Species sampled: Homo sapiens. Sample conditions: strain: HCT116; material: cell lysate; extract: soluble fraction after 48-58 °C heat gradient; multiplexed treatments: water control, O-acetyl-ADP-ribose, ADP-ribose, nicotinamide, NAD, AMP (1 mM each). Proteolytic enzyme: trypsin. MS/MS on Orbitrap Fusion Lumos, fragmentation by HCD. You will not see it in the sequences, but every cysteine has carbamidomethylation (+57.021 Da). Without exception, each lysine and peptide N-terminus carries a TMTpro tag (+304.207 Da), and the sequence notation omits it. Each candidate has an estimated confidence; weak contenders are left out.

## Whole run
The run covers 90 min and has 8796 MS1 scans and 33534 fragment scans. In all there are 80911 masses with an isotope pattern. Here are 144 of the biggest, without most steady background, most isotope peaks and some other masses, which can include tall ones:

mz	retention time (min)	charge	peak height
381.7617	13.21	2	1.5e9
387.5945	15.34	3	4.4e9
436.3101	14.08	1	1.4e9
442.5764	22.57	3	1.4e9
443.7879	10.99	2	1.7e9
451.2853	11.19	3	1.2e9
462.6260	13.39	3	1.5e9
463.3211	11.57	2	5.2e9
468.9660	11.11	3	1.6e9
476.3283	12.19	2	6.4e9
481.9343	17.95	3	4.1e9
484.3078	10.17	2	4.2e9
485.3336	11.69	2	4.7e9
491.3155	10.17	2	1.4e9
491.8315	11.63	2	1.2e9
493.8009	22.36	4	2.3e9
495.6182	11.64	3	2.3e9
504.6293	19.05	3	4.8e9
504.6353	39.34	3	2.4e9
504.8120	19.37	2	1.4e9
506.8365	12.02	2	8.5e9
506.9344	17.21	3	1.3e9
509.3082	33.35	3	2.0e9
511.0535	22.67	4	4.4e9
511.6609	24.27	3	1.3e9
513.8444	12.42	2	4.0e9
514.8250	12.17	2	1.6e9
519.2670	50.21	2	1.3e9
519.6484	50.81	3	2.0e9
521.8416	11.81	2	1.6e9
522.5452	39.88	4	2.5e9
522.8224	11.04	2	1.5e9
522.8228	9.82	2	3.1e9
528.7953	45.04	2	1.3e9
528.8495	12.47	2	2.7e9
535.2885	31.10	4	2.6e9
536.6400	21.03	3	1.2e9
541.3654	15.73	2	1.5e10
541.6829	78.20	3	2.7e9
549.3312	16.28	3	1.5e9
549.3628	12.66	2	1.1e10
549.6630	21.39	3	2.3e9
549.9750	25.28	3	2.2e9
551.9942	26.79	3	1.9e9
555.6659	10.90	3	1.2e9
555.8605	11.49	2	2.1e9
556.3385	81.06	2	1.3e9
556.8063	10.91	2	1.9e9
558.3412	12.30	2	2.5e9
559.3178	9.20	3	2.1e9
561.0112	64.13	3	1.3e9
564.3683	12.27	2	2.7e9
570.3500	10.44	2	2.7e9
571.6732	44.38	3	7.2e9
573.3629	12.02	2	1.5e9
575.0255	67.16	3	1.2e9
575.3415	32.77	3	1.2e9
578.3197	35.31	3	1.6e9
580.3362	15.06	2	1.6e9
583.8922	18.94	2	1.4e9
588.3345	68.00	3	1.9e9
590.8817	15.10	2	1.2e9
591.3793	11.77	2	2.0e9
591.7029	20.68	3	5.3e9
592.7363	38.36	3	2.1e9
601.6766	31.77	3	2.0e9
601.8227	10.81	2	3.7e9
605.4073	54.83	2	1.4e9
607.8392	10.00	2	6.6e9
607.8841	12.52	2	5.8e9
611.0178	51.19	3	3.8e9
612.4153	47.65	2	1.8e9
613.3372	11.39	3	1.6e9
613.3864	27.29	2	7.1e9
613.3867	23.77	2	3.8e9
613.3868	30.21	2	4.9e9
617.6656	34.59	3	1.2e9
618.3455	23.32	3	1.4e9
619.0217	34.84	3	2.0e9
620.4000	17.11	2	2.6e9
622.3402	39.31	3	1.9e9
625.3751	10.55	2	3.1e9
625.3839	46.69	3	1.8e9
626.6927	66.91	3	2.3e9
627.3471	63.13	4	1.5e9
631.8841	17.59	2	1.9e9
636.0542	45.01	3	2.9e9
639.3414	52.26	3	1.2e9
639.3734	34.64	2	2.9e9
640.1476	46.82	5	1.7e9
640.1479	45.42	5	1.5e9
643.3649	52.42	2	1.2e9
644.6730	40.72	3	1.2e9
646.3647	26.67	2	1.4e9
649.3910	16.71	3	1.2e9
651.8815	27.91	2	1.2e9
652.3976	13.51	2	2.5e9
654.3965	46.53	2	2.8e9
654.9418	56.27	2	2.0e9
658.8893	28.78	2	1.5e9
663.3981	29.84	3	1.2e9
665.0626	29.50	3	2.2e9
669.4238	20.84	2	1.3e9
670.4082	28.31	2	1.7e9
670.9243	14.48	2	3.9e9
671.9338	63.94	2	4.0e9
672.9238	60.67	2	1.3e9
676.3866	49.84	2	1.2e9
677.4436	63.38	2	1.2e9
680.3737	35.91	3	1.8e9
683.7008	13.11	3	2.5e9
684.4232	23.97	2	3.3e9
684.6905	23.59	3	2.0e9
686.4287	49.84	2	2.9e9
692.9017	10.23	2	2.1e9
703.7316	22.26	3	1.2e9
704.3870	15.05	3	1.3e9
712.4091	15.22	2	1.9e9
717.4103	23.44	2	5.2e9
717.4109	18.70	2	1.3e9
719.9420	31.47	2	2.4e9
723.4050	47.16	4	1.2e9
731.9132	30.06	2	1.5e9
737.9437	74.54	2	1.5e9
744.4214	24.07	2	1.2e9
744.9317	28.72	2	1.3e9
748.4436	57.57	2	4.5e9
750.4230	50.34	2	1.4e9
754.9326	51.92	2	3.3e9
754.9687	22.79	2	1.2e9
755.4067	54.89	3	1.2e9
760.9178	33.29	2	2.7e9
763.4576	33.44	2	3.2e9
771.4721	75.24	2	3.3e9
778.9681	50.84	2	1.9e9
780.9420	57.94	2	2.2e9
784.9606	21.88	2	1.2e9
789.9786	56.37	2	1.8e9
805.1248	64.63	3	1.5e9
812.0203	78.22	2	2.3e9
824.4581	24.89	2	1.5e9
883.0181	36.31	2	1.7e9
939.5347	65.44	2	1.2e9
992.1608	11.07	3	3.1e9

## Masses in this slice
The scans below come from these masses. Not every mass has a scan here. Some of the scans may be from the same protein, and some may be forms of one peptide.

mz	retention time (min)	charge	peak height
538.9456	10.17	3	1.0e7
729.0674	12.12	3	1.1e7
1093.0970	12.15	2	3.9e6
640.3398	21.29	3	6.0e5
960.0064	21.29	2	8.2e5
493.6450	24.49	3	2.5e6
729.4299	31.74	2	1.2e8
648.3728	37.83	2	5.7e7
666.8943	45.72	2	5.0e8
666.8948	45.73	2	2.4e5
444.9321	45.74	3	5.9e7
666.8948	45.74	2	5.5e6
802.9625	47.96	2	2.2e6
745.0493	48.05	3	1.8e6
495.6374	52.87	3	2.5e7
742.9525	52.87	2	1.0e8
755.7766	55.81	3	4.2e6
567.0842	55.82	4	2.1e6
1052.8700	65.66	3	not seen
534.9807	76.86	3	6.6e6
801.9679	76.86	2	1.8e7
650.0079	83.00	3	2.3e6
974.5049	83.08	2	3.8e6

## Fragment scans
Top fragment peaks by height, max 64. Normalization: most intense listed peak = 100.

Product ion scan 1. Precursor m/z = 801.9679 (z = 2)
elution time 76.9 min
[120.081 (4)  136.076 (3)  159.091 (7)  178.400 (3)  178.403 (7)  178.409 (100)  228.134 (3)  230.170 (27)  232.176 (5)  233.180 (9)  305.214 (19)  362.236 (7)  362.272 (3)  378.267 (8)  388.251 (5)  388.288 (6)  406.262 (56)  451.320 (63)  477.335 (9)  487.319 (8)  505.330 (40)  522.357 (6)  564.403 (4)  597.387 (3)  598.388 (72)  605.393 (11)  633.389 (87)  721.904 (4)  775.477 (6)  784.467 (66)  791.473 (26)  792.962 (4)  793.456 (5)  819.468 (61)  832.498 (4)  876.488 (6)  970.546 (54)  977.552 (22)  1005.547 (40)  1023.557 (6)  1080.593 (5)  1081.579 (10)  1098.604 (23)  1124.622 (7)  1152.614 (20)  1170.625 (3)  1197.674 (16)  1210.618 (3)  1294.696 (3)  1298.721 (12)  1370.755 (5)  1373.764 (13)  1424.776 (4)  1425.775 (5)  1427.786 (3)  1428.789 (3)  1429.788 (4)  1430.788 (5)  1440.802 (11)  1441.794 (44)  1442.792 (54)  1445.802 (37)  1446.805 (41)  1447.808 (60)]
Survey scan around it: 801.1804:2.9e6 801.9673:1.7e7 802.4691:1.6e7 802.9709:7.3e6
Candidate: TVQWWFK
ID confidence: secure, 99%
Alternative assignments: none found
Protein: Histone-lysine N-methyltransferase SETMAR (SETMAR, Q53H47)
Fragment assignments:
mz,ion
451.32,y1
598.39,y2
784.47,y3
970.55,y4
1098.60,y5
1197.67,y6
406.26,b1
505.33,b2
633.39,b3
819.47,b4
1005.55,b5
1152.61,b6
1081.58,y5-NH3
487.32,b2-H2O
378.27,a1
477.34,a2
605.39,a3
791.47,a4
977.55,a5
1124.62,a6
792.96,precursor-H2O++
793.46,precursor-NH3++
228.13,VQ internal
120.08,imm. F
159.09,imm. W
305.21,intact tag

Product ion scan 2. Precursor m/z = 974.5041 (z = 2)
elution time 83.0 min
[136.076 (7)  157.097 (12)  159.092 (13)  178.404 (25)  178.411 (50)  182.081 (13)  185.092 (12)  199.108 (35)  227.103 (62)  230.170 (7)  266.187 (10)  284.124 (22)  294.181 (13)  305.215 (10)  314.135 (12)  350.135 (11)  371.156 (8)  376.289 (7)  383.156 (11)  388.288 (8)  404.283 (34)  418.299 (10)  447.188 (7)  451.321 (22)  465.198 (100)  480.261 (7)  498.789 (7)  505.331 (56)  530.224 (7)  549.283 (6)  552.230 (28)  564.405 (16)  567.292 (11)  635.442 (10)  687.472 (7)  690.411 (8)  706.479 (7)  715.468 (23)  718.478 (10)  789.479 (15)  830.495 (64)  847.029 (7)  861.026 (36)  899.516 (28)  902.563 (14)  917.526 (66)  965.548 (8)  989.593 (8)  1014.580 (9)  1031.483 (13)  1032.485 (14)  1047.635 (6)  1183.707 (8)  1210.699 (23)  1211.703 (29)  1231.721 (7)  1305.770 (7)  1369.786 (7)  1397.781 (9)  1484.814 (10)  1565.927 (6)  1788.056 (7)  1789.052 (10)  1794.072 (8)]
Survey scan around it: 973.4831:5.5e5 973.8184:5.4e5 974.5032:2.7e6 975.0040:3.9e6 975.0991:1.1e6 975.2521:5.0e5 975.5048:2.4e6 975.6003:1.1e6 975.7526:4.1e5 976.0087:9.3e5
Candidate: VTPIDSPPVWSPEGY
ID confidence: secure, 99%
Alternative assignments: none found
Protein: Protein PRRC2B (PRRC2B, Q5JSZ5)
Fragment assignments:
mz,ion
182.08,y1
465.20,y4
552.23,y5
1031.48,y9
404.28,b1
505.33,b2
715.47,b4
830.50,b5
917.53,b6
1014.58,b7
1210.70,b9
350.14,y3-H2O
447.19,y4-H2O
899.52,b6-H2O
376.29,a1
687.47,a4
157.10,SP-CO internal
185.09,SP internal
199.11,TP internal
227.10,PE internal
284.12,PEG internal
294.18,PPV internal
314.14,SPE internal
371.16,SPEG internal
480.26,PPVW internal
567.29,PPVWS internal
136.08,imm. Y
159.09,imm. W
305.22,intact tag
1032.49,y9 M+1
1211.70,b9 M+1

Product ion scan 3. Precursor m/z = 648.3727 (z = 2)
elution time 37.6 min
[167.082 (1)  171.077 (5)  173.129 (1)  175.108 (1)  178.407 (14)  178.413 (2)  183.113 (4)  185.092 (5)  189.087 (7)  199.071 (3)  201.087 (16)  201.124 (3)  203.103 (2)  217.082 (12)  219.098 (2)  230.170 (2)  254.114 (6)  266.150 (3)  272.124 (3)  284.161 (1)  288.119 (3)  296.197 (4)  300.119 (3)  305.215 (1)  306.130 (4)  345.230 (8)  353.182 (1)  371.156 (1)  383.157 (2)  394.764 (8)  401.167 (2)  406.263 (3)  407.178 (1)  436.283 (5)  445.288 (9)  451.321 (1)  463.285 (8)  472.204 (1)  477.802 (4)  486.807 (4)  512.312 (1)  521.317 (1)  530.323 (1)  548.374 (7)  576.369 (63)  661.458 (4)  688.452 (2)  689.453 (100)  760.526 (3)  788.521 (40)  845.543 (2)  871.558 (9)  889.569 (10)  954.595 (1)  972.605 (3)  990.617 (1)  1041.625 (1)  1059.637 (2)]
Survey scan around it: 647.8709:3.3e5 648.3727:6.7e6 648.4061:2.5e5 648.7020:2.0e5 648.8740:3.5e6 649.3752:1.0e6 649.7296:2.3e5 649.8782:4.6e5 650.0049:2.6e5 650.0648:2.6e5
Candidate: TGIIVTTSEA
ID confidence: secure, 99%
Alternative assignments: none found
Protein: Isochorismatase domain-containing protein 1 (ISOC1, Q96CN7)
Fragment assignments:
mz,ion
219.10,y2
306.13,y3
407.18,y4
406.26,b1
463.29,b2
576.37,b3
689.45,b4
788.52,b5
889.57,b6
990.62,b7
201.09,y2-H2O
288.12,y3-H2O
871.56,b6-H2O
972.61,b7-H2O
1059.64,b8-H2O
548.37,a3
661.46,a4
760.53,a5
171.08,TS-H2O internal
173.13,VT-CO internal
175.11,TT-CO internal
183.11,VT-H2O internal
185.09,TT-H2O internal
189.09,TS internal
199.07,SE-H2O internal
201.12,VT internal
203.10,TT internal
217.08,SE internal
305.22,intact tag

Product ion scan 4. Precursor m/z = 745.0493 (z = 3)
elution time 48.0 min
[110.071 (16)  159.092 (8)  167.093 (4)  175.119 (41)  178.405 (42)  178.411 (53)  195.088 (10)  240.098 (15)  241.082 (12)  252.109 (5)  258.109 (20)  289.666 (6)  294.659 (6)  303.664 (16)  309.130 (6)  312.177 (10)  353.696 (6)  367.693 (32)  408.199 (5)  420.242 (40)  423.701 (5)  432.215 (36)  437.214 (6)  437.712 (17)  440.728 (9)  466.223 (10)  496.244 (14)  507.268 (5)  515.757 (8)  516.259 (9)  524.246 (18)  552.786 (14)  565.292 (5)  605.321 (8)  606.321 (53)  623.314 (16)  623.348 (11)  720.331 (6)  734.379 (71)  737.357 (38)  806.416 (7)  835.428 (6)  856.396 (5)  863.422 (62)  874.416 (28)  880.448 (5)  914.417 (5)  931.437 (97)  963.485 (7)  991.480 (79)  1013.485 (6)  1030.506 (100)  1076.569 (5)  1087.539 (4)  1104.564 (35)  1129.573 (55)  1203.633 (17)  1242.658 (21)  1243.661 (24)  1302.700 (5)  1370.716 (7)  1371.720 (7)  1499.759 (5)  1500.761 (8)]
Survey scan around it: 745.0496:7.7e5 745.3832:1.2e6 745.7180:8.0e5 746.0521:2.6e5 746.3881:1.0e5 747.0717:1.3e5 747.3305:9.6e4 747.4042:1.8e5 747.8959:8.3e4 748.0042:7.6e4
Candidate: DWQEQLVVGHNVSFDR
ID confidence: secure, 99%
Alternative assignments: none found
Protein: DNA polymerase subunit gamma-1 (POLG, P54098)
Fragment assignments:
mz,ion
175.12,y1
437.21,y3
524.25,y4
623.31,y5
737.36,y6
874.42,y7
437.71,y7++
931.44,y8
466.22,y8++
1030.51,y9
515.76,y9++
1129.57,y10
565.29,y10++
1242.66,y11
1370.72,y12
1499.76,y13
420.24,b1
606.32,b2
734.38,b3
863.42,b4
991.48,b5
1104.56,b6
1203.63,b7
1302.70,b8
720.33,y6-NH3
914.42,y8-NH3
1013.49,y9-NH3
1087.54,b6-NH3
835.43,a4
963.49,a5
1076.57,a6
167.09,GH-CO internal
195.09,GH internal
240.10,QE-H2O internal
252.11,HN internal
258.11,QE internal
309.13,GHN internal
408.20,VGHN internal
110.07,imm. H
159.09,imm. W
516.26,y9++ M+1
1243.66,y11 M+1
1371.72,y12 M+1
1500.76,y13 M+1

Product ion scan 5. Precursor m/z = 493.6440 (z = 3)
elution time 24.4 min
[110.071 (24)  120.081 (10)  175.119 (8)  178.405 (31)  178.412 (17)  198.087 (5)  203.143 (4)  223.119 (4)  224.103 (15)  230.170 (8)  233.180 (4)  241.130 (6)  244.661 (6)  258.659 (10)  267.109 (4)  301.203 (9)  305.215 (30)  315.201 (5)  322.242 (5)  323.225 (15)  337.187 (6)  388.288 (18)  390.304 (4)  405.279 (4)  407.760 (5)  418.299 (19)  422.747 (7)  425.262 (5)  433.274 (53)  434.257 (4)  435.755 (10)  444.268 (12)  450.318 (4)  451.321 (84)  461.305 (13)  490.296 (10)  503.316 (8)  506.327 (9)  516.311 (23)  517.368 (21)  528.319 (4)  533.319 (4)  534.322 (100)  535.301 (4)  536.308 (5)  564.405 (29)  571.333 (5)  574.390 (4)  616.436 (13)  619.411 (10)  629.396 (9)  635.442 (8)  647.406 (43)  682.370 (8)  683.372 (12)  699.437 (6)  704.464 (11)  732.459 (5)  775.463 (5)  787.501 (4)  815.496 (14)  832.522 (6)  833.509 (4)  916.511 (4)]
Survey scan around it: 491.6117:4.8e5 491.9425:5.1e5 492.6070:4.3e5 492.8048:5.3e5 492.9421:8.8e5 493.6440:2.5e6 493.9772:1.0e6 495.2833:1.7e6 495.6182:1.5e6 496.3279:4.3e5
Candidate: QTLQS[Dehydrated]AIK
ID confidence: probable, 90%
Alternative assignments: none found
Protein: Isoform 2 of Protein phosphatase 3 catalytic subunit alpha (PPP3CA, Q08209-2)
Fragment assignments:
mz,ion
451.32,y1
564.41,y2
635.44,y3
704.46,y4
832.52,y5
433.27,b1
534.32,b2
647.41,b3
775.46,b4
815.50,y5-NH3
407.76,y5-H2O++
516.31,b2-H2O
629.40,b3-H2O
405.28,a1
506.33,a2
619.41,a3
198.09,QS[Dehydrated] internal
305.22,intact tag

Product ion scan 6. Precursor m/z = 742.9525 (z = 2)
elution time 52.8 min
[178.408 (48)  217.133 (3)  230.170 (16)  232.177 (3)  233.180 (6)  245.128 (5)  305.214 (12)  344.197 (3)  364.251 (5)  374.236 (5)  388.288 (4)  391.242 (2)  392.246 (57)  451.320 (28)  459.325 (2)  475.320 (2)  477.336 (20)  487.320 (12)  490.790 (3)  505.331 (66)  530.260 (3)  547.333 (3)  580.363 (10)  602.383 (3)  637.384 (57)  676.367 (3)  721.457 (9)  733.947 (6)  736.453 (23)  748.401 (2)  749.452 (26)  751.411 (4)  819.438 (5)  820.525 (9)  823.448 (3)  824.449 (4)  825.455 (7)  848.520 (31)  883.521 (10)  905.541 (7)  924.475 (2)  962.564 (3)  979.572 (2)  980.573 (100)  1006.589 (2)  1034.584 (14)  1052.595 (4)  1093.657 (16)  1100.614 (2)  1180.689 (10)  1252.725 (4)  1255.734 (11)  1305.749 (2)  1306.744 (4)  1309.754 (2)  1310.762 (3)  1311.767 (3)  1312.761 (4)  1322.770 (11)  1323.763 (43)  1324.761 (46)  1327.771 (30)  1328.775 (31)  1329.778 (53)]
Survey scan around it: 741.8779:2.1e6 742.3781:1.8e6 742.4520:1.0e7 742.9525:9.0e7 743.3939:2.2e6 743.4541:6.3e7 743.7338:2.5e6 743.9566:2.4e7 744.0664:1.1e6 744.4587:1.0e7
Candidate: SLPFVGEK
ID confidence: secure, 99%
Alternative assignments: none found
Protein: Isoform 2 of Protein phosphatase 3 catalytic subunit alpha (PPP3CA, Q08209-2) (or a close relative)
Fragment assignments:
mz,ion
451.32,y1
580.36,y2
637.38,y3
736.45,y4
883.52,y5
980.57,y6
490.79,y6++
1093.66,y7
547.33,y7++
392.25,b1
505.33,b2
602.38,b3
749.45,b4
848.52,b5
905.54,b6
1034.58,b7
962.56,y6-H2O
487.32,b2-H2O
364.25,a1
477.34,a2
721.46,a4
820.53,a5
1006.59,a7
733.95,precursor-H2O++
217.13,PF-CO internal
245.13,PF internal
344.20,PFV internal
530.26,PFVGE internal
305.21,intact tag

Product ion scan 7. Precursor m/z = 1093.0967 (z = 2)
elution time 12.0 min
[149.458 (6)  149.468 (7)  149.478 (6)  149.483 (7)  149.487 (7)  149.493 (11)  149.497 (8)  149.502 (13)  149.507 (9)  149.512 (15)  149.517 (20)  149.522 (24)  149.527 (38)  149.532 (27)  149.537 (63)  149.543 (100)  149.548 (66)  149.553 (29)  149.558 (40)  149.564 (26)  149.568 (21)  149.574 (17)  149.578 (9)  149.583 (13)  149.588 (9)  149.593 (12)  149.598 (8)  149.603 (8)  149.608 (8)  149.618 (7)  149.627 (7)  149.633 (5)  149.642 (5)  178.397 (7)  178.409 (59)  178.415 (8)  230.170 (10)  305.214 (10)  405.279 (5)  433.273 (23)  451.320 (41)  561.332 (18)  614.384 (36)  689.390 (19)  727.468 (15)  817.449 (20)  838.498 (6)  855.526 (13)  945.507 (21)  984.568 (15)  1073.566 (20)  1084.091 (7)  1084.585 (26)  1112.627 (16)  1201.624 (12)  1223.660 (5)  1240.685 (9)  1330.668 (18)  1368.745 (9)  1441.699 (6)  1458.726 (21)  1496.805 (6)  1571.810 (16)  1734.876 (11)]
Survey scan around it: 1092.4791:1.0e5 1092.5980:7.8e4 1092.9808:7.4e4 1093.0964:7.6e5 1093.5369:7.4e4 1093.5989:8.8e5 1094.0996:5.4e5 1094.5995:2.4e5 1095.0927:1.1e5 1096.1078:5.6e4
Candidate: QQQQQQQEQLYK
ID confidence: secure, 99%
Alternative assignments: none found
Protein: Protein PRRC2B (PRRC2B, Q5JSZ5)
Fragment assignments:
mz,ion
451.32,y1
614.38,y2
727.47,y3
855.53,y4
984.57,y5
1112.63,y6
1240.69,y7
1368.75,y8
1496.81,y9
433.27,b1
561.33,b2
689.39,b3
817.45,b4
945.51,b5
1073.57,b6
1201.62,b7
1330.67,b8
1458.73,b9
1571.81,b10
1734.88,b11
838.50,y4-NH3
1223.66,y7-NH3
1441.70,b9-NH3
405.28,a1
1084.09,precursor-H2O++
1084.59,precursor-NH3++
305.21,intact tag

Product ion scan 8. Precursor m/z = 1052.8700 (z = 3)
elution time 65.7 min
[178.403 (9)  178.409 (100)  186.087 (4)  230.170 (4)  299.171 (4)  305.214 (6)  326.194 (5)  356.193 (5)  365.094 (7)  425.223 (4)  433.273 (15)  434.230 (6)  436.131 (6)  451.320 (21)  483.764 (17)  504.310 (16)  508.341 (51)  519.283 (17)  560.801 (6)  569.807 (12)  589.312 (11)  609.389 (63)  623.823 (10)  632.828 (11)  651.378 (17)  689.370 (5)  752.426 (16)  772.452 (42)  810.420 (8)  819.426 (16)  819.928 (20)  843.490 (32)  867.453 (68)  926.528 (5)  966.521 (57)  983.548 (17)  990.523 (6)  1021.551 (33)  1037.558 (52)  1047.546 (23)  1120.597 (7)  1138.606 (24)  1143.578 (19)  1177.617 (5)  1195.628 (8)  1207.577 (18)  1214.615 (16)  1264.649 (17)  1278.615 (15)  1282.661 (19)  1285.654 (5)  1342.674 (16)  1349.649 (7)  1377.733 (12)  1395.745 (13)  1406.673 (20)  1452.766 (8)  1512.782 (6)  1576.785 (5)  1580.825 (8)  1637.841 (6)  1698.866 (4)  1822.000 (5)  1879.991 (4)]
Candidate: QAFTDVATGSLGQGLGAACGM[Oxidation]AYTGK
ID confidence: secure, 99%
Alternative assignments: none found
Protein: Transketolase (TKT, P29401)
Fragment assignments:
mz,ion
451.32,y1
508.34,y2
609.39,y3
772.45,y4
843.49,y5
990.52,y6
1047.55,y7
1207.58,y8
1278.62,y9
1349.65,y10
1406.67,y11
1576.79,y13
433.27,b1
504.31,b2
651.38,b3
752.43,b4
867.45,b5
966.52,b6
1037.56,b7
1138.61,b8
1195.63,b9
1282.66,b10
1395.75,b11
1452.77,b12
1580.83,b13
1637.84,b14
926.53,y6-CH4SO
983.55,y7-CH4SO
1143.58,y8-CH4SO
1214.62,y9-CH4SO
1285.65,y10-CH4SO
1342.67,y11-CH4SO
1512.78,y13-CH4SO
1120.60,b8-H2O
1177.62,b9-H2O
1264.65,b10-H2O
1377.73,b11-H2O
186.09,GQ internal
299.17,LGQ internal
356.19,LGQG internal
365.09,CGM[Oxidation] internal
436.13,ACGM[Oxidation] internal
305.21,intact tag

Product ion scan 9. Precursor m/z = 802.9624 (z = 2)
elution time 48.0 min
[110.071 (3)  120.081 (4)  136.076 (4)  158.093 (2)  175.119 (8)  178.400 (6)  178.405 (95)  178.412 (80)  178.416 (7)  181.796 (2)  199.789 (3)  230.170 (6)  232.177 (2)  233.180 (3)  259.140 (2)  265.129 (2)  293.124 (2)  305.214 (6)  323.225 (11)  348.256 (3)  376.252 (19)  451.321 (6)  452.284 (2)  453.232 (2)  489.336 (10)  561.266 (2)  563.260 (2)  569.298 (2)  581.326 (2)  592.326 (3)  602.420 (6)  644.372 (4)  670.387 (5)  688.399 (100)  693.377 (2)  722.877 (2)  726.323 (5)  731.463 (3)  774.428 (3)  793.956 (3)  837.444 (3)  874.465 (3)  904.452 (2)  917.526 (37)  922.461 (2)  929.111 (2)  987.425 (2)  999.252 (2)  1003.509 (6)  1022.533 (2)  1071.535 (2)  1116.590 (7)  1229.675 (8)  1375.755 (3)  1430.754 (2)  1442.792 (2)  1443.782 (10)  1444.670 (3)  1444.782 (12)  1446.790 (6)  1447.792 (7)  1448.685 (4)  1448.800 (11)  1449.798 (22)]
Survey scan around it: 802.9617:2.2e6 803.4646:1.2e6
Candidate: AIIEADPLTTTR
ID confidence: secure, 99%
Alternative assignments: none found
Protein: Histone-lysine N-methyltransferase SETMAR (SETMAR, Q53H47)
Fragment assignments:
mz,ion
175.12,y1
688.40,y6
874.47,y8
1003.51,y9
1116.59,y10
1229.68,y11
376.25,b1
489.34,b2
602.42,b3
731.46,b4
917.53,b6
158.09,y1-NH3
259.14,y2-NH3
670.39,y6-H2O
348.26,a1
793.96,precursor-H2O++
305.21,intact tag

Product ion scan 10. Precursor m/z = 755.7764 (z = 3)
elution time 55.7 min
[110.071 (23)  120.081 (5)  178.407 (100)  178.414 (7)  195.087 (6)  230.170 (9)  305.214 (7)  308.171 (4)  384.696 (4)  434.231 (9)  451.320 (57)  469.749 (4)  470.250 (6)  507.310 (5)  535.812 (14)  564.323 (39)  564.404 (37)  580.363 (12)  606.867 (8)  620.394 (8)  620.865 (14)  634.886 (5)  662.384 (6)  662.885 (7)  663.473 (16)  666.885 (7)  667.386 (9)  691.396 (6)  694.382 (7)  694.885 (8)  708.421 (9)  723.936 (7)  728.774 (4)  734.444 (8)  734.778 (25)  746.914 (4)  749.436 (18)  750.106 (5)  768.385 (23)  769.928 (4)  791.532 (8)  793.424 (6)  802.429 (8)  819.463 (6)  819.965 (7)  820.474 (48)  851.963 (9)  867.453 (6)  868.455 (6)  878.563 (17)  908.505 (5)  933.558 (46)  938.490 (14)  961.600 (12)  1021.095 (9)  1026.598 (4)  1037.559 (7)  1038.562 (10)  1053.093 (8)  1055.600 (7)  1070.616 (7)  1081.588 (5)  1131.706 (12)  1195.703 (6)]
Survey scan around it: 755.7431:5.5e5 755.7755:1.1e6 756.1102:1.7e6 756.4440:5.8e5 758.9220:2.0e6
Candidate: TTIEAIHGLM[Oxidation]SQVIK
ID confidence: secure, 99%
Alternative assignments: none found
Protein: COP9 signalosome complex subunit 5 (COPS5, Q92905)
Fragment assignments:
mz,ion
451.32,y1
564.40,y2
663.47,y3
791.53,y4
878.56,y5
1195.70,y8
666.89,y9++
507.31,b2
620.39,b3
749.44,b4
820.47,b5
933.56,b6
1070.62,b7
535.81,b7++
564.32,b8++
620.87,b9++
694.38,b10++
961.60,y6-CH4SO
1131.71,y8-CH4SO
634.89,y9-CH4SO++
734.44,precursor-CH4SO+++
750.11,precursor-NH3+++
195.09,HG internal
308.17,IHG internal
110.07,imm. H
305.21,intact tag
667.39,y9++ M+1
694.89,b10++ M+1
Further peaks fit a co-eluting peptide: YDGQVAVFGSDLQEK, 3+, precursor 755.41. Ions: y2 580.36, y3 708.42, b4 768.39, b5 867.45, b6 938.49, b7 1037.56

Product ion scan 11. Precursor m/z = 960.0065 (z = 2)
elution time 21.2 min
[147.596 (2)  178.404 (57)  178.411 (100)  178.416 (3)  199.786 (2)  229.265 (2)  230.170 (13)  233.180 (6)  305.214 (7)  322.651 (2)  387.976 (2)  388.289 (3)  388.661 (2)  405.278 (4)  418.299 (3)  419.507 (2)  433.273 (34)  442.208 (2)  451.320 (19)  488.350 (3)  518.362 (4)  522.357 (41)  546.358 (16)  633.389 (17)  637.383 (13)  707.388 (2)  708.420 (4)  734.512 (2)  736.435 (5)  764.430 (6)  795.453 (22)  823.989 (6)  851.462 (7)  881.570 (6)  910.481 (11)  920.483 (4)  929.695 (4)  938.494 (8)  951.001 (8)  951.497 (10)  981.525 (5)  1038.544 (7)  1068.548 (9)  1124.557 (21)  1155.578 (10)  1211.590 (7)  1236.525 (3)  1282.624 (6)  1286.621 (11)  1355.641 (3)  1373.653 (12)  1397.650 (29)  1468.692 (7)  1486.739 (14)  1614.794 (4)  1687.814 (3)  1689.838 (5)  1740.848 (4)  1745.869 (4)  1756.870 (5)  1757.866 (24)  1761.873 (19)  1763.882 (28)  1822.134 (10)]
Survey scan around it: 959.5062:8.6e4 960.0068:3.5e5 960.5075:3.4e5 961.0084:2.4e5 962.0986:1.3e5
Candidate: QLSMSSADSADAK
ID confidence: secure, 99%
Alternative assignments: none found
Protein: Protein PRRC2B (PRRC2B, Q5JSZ5)
Fragment assignments:
mz,ion
451.32,y1
522.36,y2
637.38,y3
708.42,y4
795.45,y5
910.48,y6
981.53,y7
1068.55,y8
1155.58,y9
1286.62,y10
1373.65,y11
1486.74,y12
433.27,b1
546.36,b2
633.39,b3
764.43,b4
851.46,b5
938.49,b6
1124.56,b8
1211.59,b9
1282.62,b10
1397.65,b11
1468.69,b12
1355.64,y11-H2O
920.48,b6-H2O
405.28,a1
518.36,a2
736.44,a4
951.00,precursor-H2O++
951.50,precursor-NH3++
305.21,intact tag

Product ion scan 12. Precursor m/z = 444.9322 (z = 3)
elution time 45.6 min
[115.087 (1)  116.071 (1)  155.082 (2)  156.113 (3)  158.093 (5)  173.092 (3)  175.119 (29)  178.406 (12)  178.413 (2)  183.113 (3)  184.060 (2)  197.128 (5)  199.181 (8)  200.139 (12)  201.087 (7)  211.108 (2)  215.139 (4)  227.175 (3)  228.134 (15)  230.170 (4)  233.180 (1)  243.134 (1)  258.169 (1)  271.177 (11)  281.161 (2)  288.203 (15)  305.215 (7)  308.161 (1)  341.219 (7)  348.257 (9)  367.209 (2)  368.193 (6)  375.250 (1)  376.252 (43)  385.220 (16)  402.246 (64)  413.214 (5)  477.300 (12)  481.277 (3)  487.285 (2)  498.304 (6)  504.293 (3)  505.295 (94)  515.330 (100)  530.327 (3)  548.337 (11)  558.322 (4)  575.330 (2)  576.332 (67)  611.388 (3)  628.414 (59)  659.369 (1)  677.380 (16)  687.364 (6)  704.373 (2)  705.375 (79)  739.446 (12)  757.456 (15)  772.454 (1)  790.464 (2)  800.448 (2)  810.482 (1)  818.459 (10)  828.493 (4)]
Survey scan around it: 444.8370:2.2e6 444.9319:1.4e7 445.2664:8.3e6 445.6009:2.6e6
Candidate: AEAELLNLR
ID confidence: secure, 99%
Alternative assignments: none found
Protein: Transketolase (TKT, P29401)
Fragment assignments:
mz,ion
175.12,y1
288.20,y2
402.25,y3
515.33,y4
258.17,y4++
628.41,y5
757.46,y6
828.49,y7
376.25,b1
505.30,b2
576.33,b3
705.38,b4
818.46,b5
158.09,y1-NH3
271.18,y2-NH3
385.22,y3-NH3
498.30,y4-NH3
611.39,y5-NH3
739.45,y6-H2O
810.48,y7-H2O
487.29,b2-H2O
558.32,b3-H2O
687.36,b4-H2O
800.45,b5-H2O
348.26,a1
477.30,a2
548.34,a3
677.38,a4
790.46,a5
173.09,EA-CO internal
199.18,LL-CO internal
200.14,LN-CO internal
201.09,EA internal
215.14,EL-CO internal
227.18,LL internal
228.13,LN internal
243.13,EL internal
341.22,LLN internal
305.22,intact tag

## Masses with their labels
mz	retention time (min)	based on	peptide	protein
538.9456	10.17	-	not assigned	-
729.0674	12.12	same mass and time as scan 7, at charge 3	QQQQQQQEQLYK	PRRC2B
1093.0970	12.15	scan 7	QQQQQQQEQLYK	PRRC2B
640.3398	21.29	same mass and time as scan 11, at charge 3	QLSMSSADSADAK	PRRC2B
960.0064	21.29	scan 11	QLSMSSADSADAK	PRRC2B
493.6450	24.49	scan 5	QTLQS[Dehydrated]AIK	PPP3CA
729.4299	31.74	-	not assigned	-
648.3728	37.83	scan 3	TGIIVTTSEA	ISOC1
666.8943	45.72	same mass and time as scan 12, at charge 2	AEAELLNLR	TKT
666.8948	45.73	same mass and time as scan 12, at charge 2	AEAELLNLR	TKT
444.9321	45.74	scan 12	AEAELLNLR	TKT
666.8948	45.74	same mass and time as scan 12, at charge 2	AEAELLNLR	TKT
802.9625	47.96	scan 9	AIIEADPLTTTR	SETMAR
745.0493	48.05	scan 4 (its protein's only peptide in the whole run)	DWQEQLVVGHNVSFDR	POLG (rests on one peptide)
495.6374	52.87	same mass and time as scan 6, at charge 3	SLPFVGEK	PPP3CA (or a close relative)
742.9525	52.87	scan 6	SLPFVGEK	PPP3CA (or a close relative)
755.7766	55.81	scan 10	TTIEAIHGLM[Oxidation]SQVIK	COPS5
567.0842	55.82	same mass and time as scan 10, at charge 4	TTIEAIHGLM[Oxidation]SQVIK	COPS5
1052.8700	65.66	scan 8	QAFTDVATGSLGQGLGAACGM[Oxidation]AYTGK	TKT
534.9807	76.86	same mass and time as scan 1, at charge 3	TVQWWFK	SETMAR
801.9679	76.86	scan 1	TVQWWFK	SETMAR
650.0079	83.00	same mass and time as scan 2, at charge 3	VTPIDSPPVWSPEGY	PRRC2B
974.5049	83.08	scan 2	VTPIDSPPVWSPEGY	PRRC2B

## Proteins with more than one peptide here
- Scans 1 and 9: 2 peptides of Histone-lysine N-methyltransferase SETMAR (SETMAR, Q53H47). These scans cover residues 385-391 and 419-430 of its 684 residues.
- Scans 2, 7 and 11: 3 peptides of Protein PRRC2B (PRRC2B, Q5JSZ5). These scans cover residues 414-426, 631-642 and 735-749 of its 2229 residues.
- Scans 5 and 6: 2 peptides of Isoform 2 of Protein phosphatase 3 catalytic subunit alpha (PPP3CA, Q08209-2). These scans cover residues 353-360 and 442-449 of its 511 residues. 1 of the peptides could also come from a close relative.
- Scans 8 and 12: 2 peptides of Transketolase (TKT, P29401). These scans cover residues 93-101 and 115-140 of its 623 residues.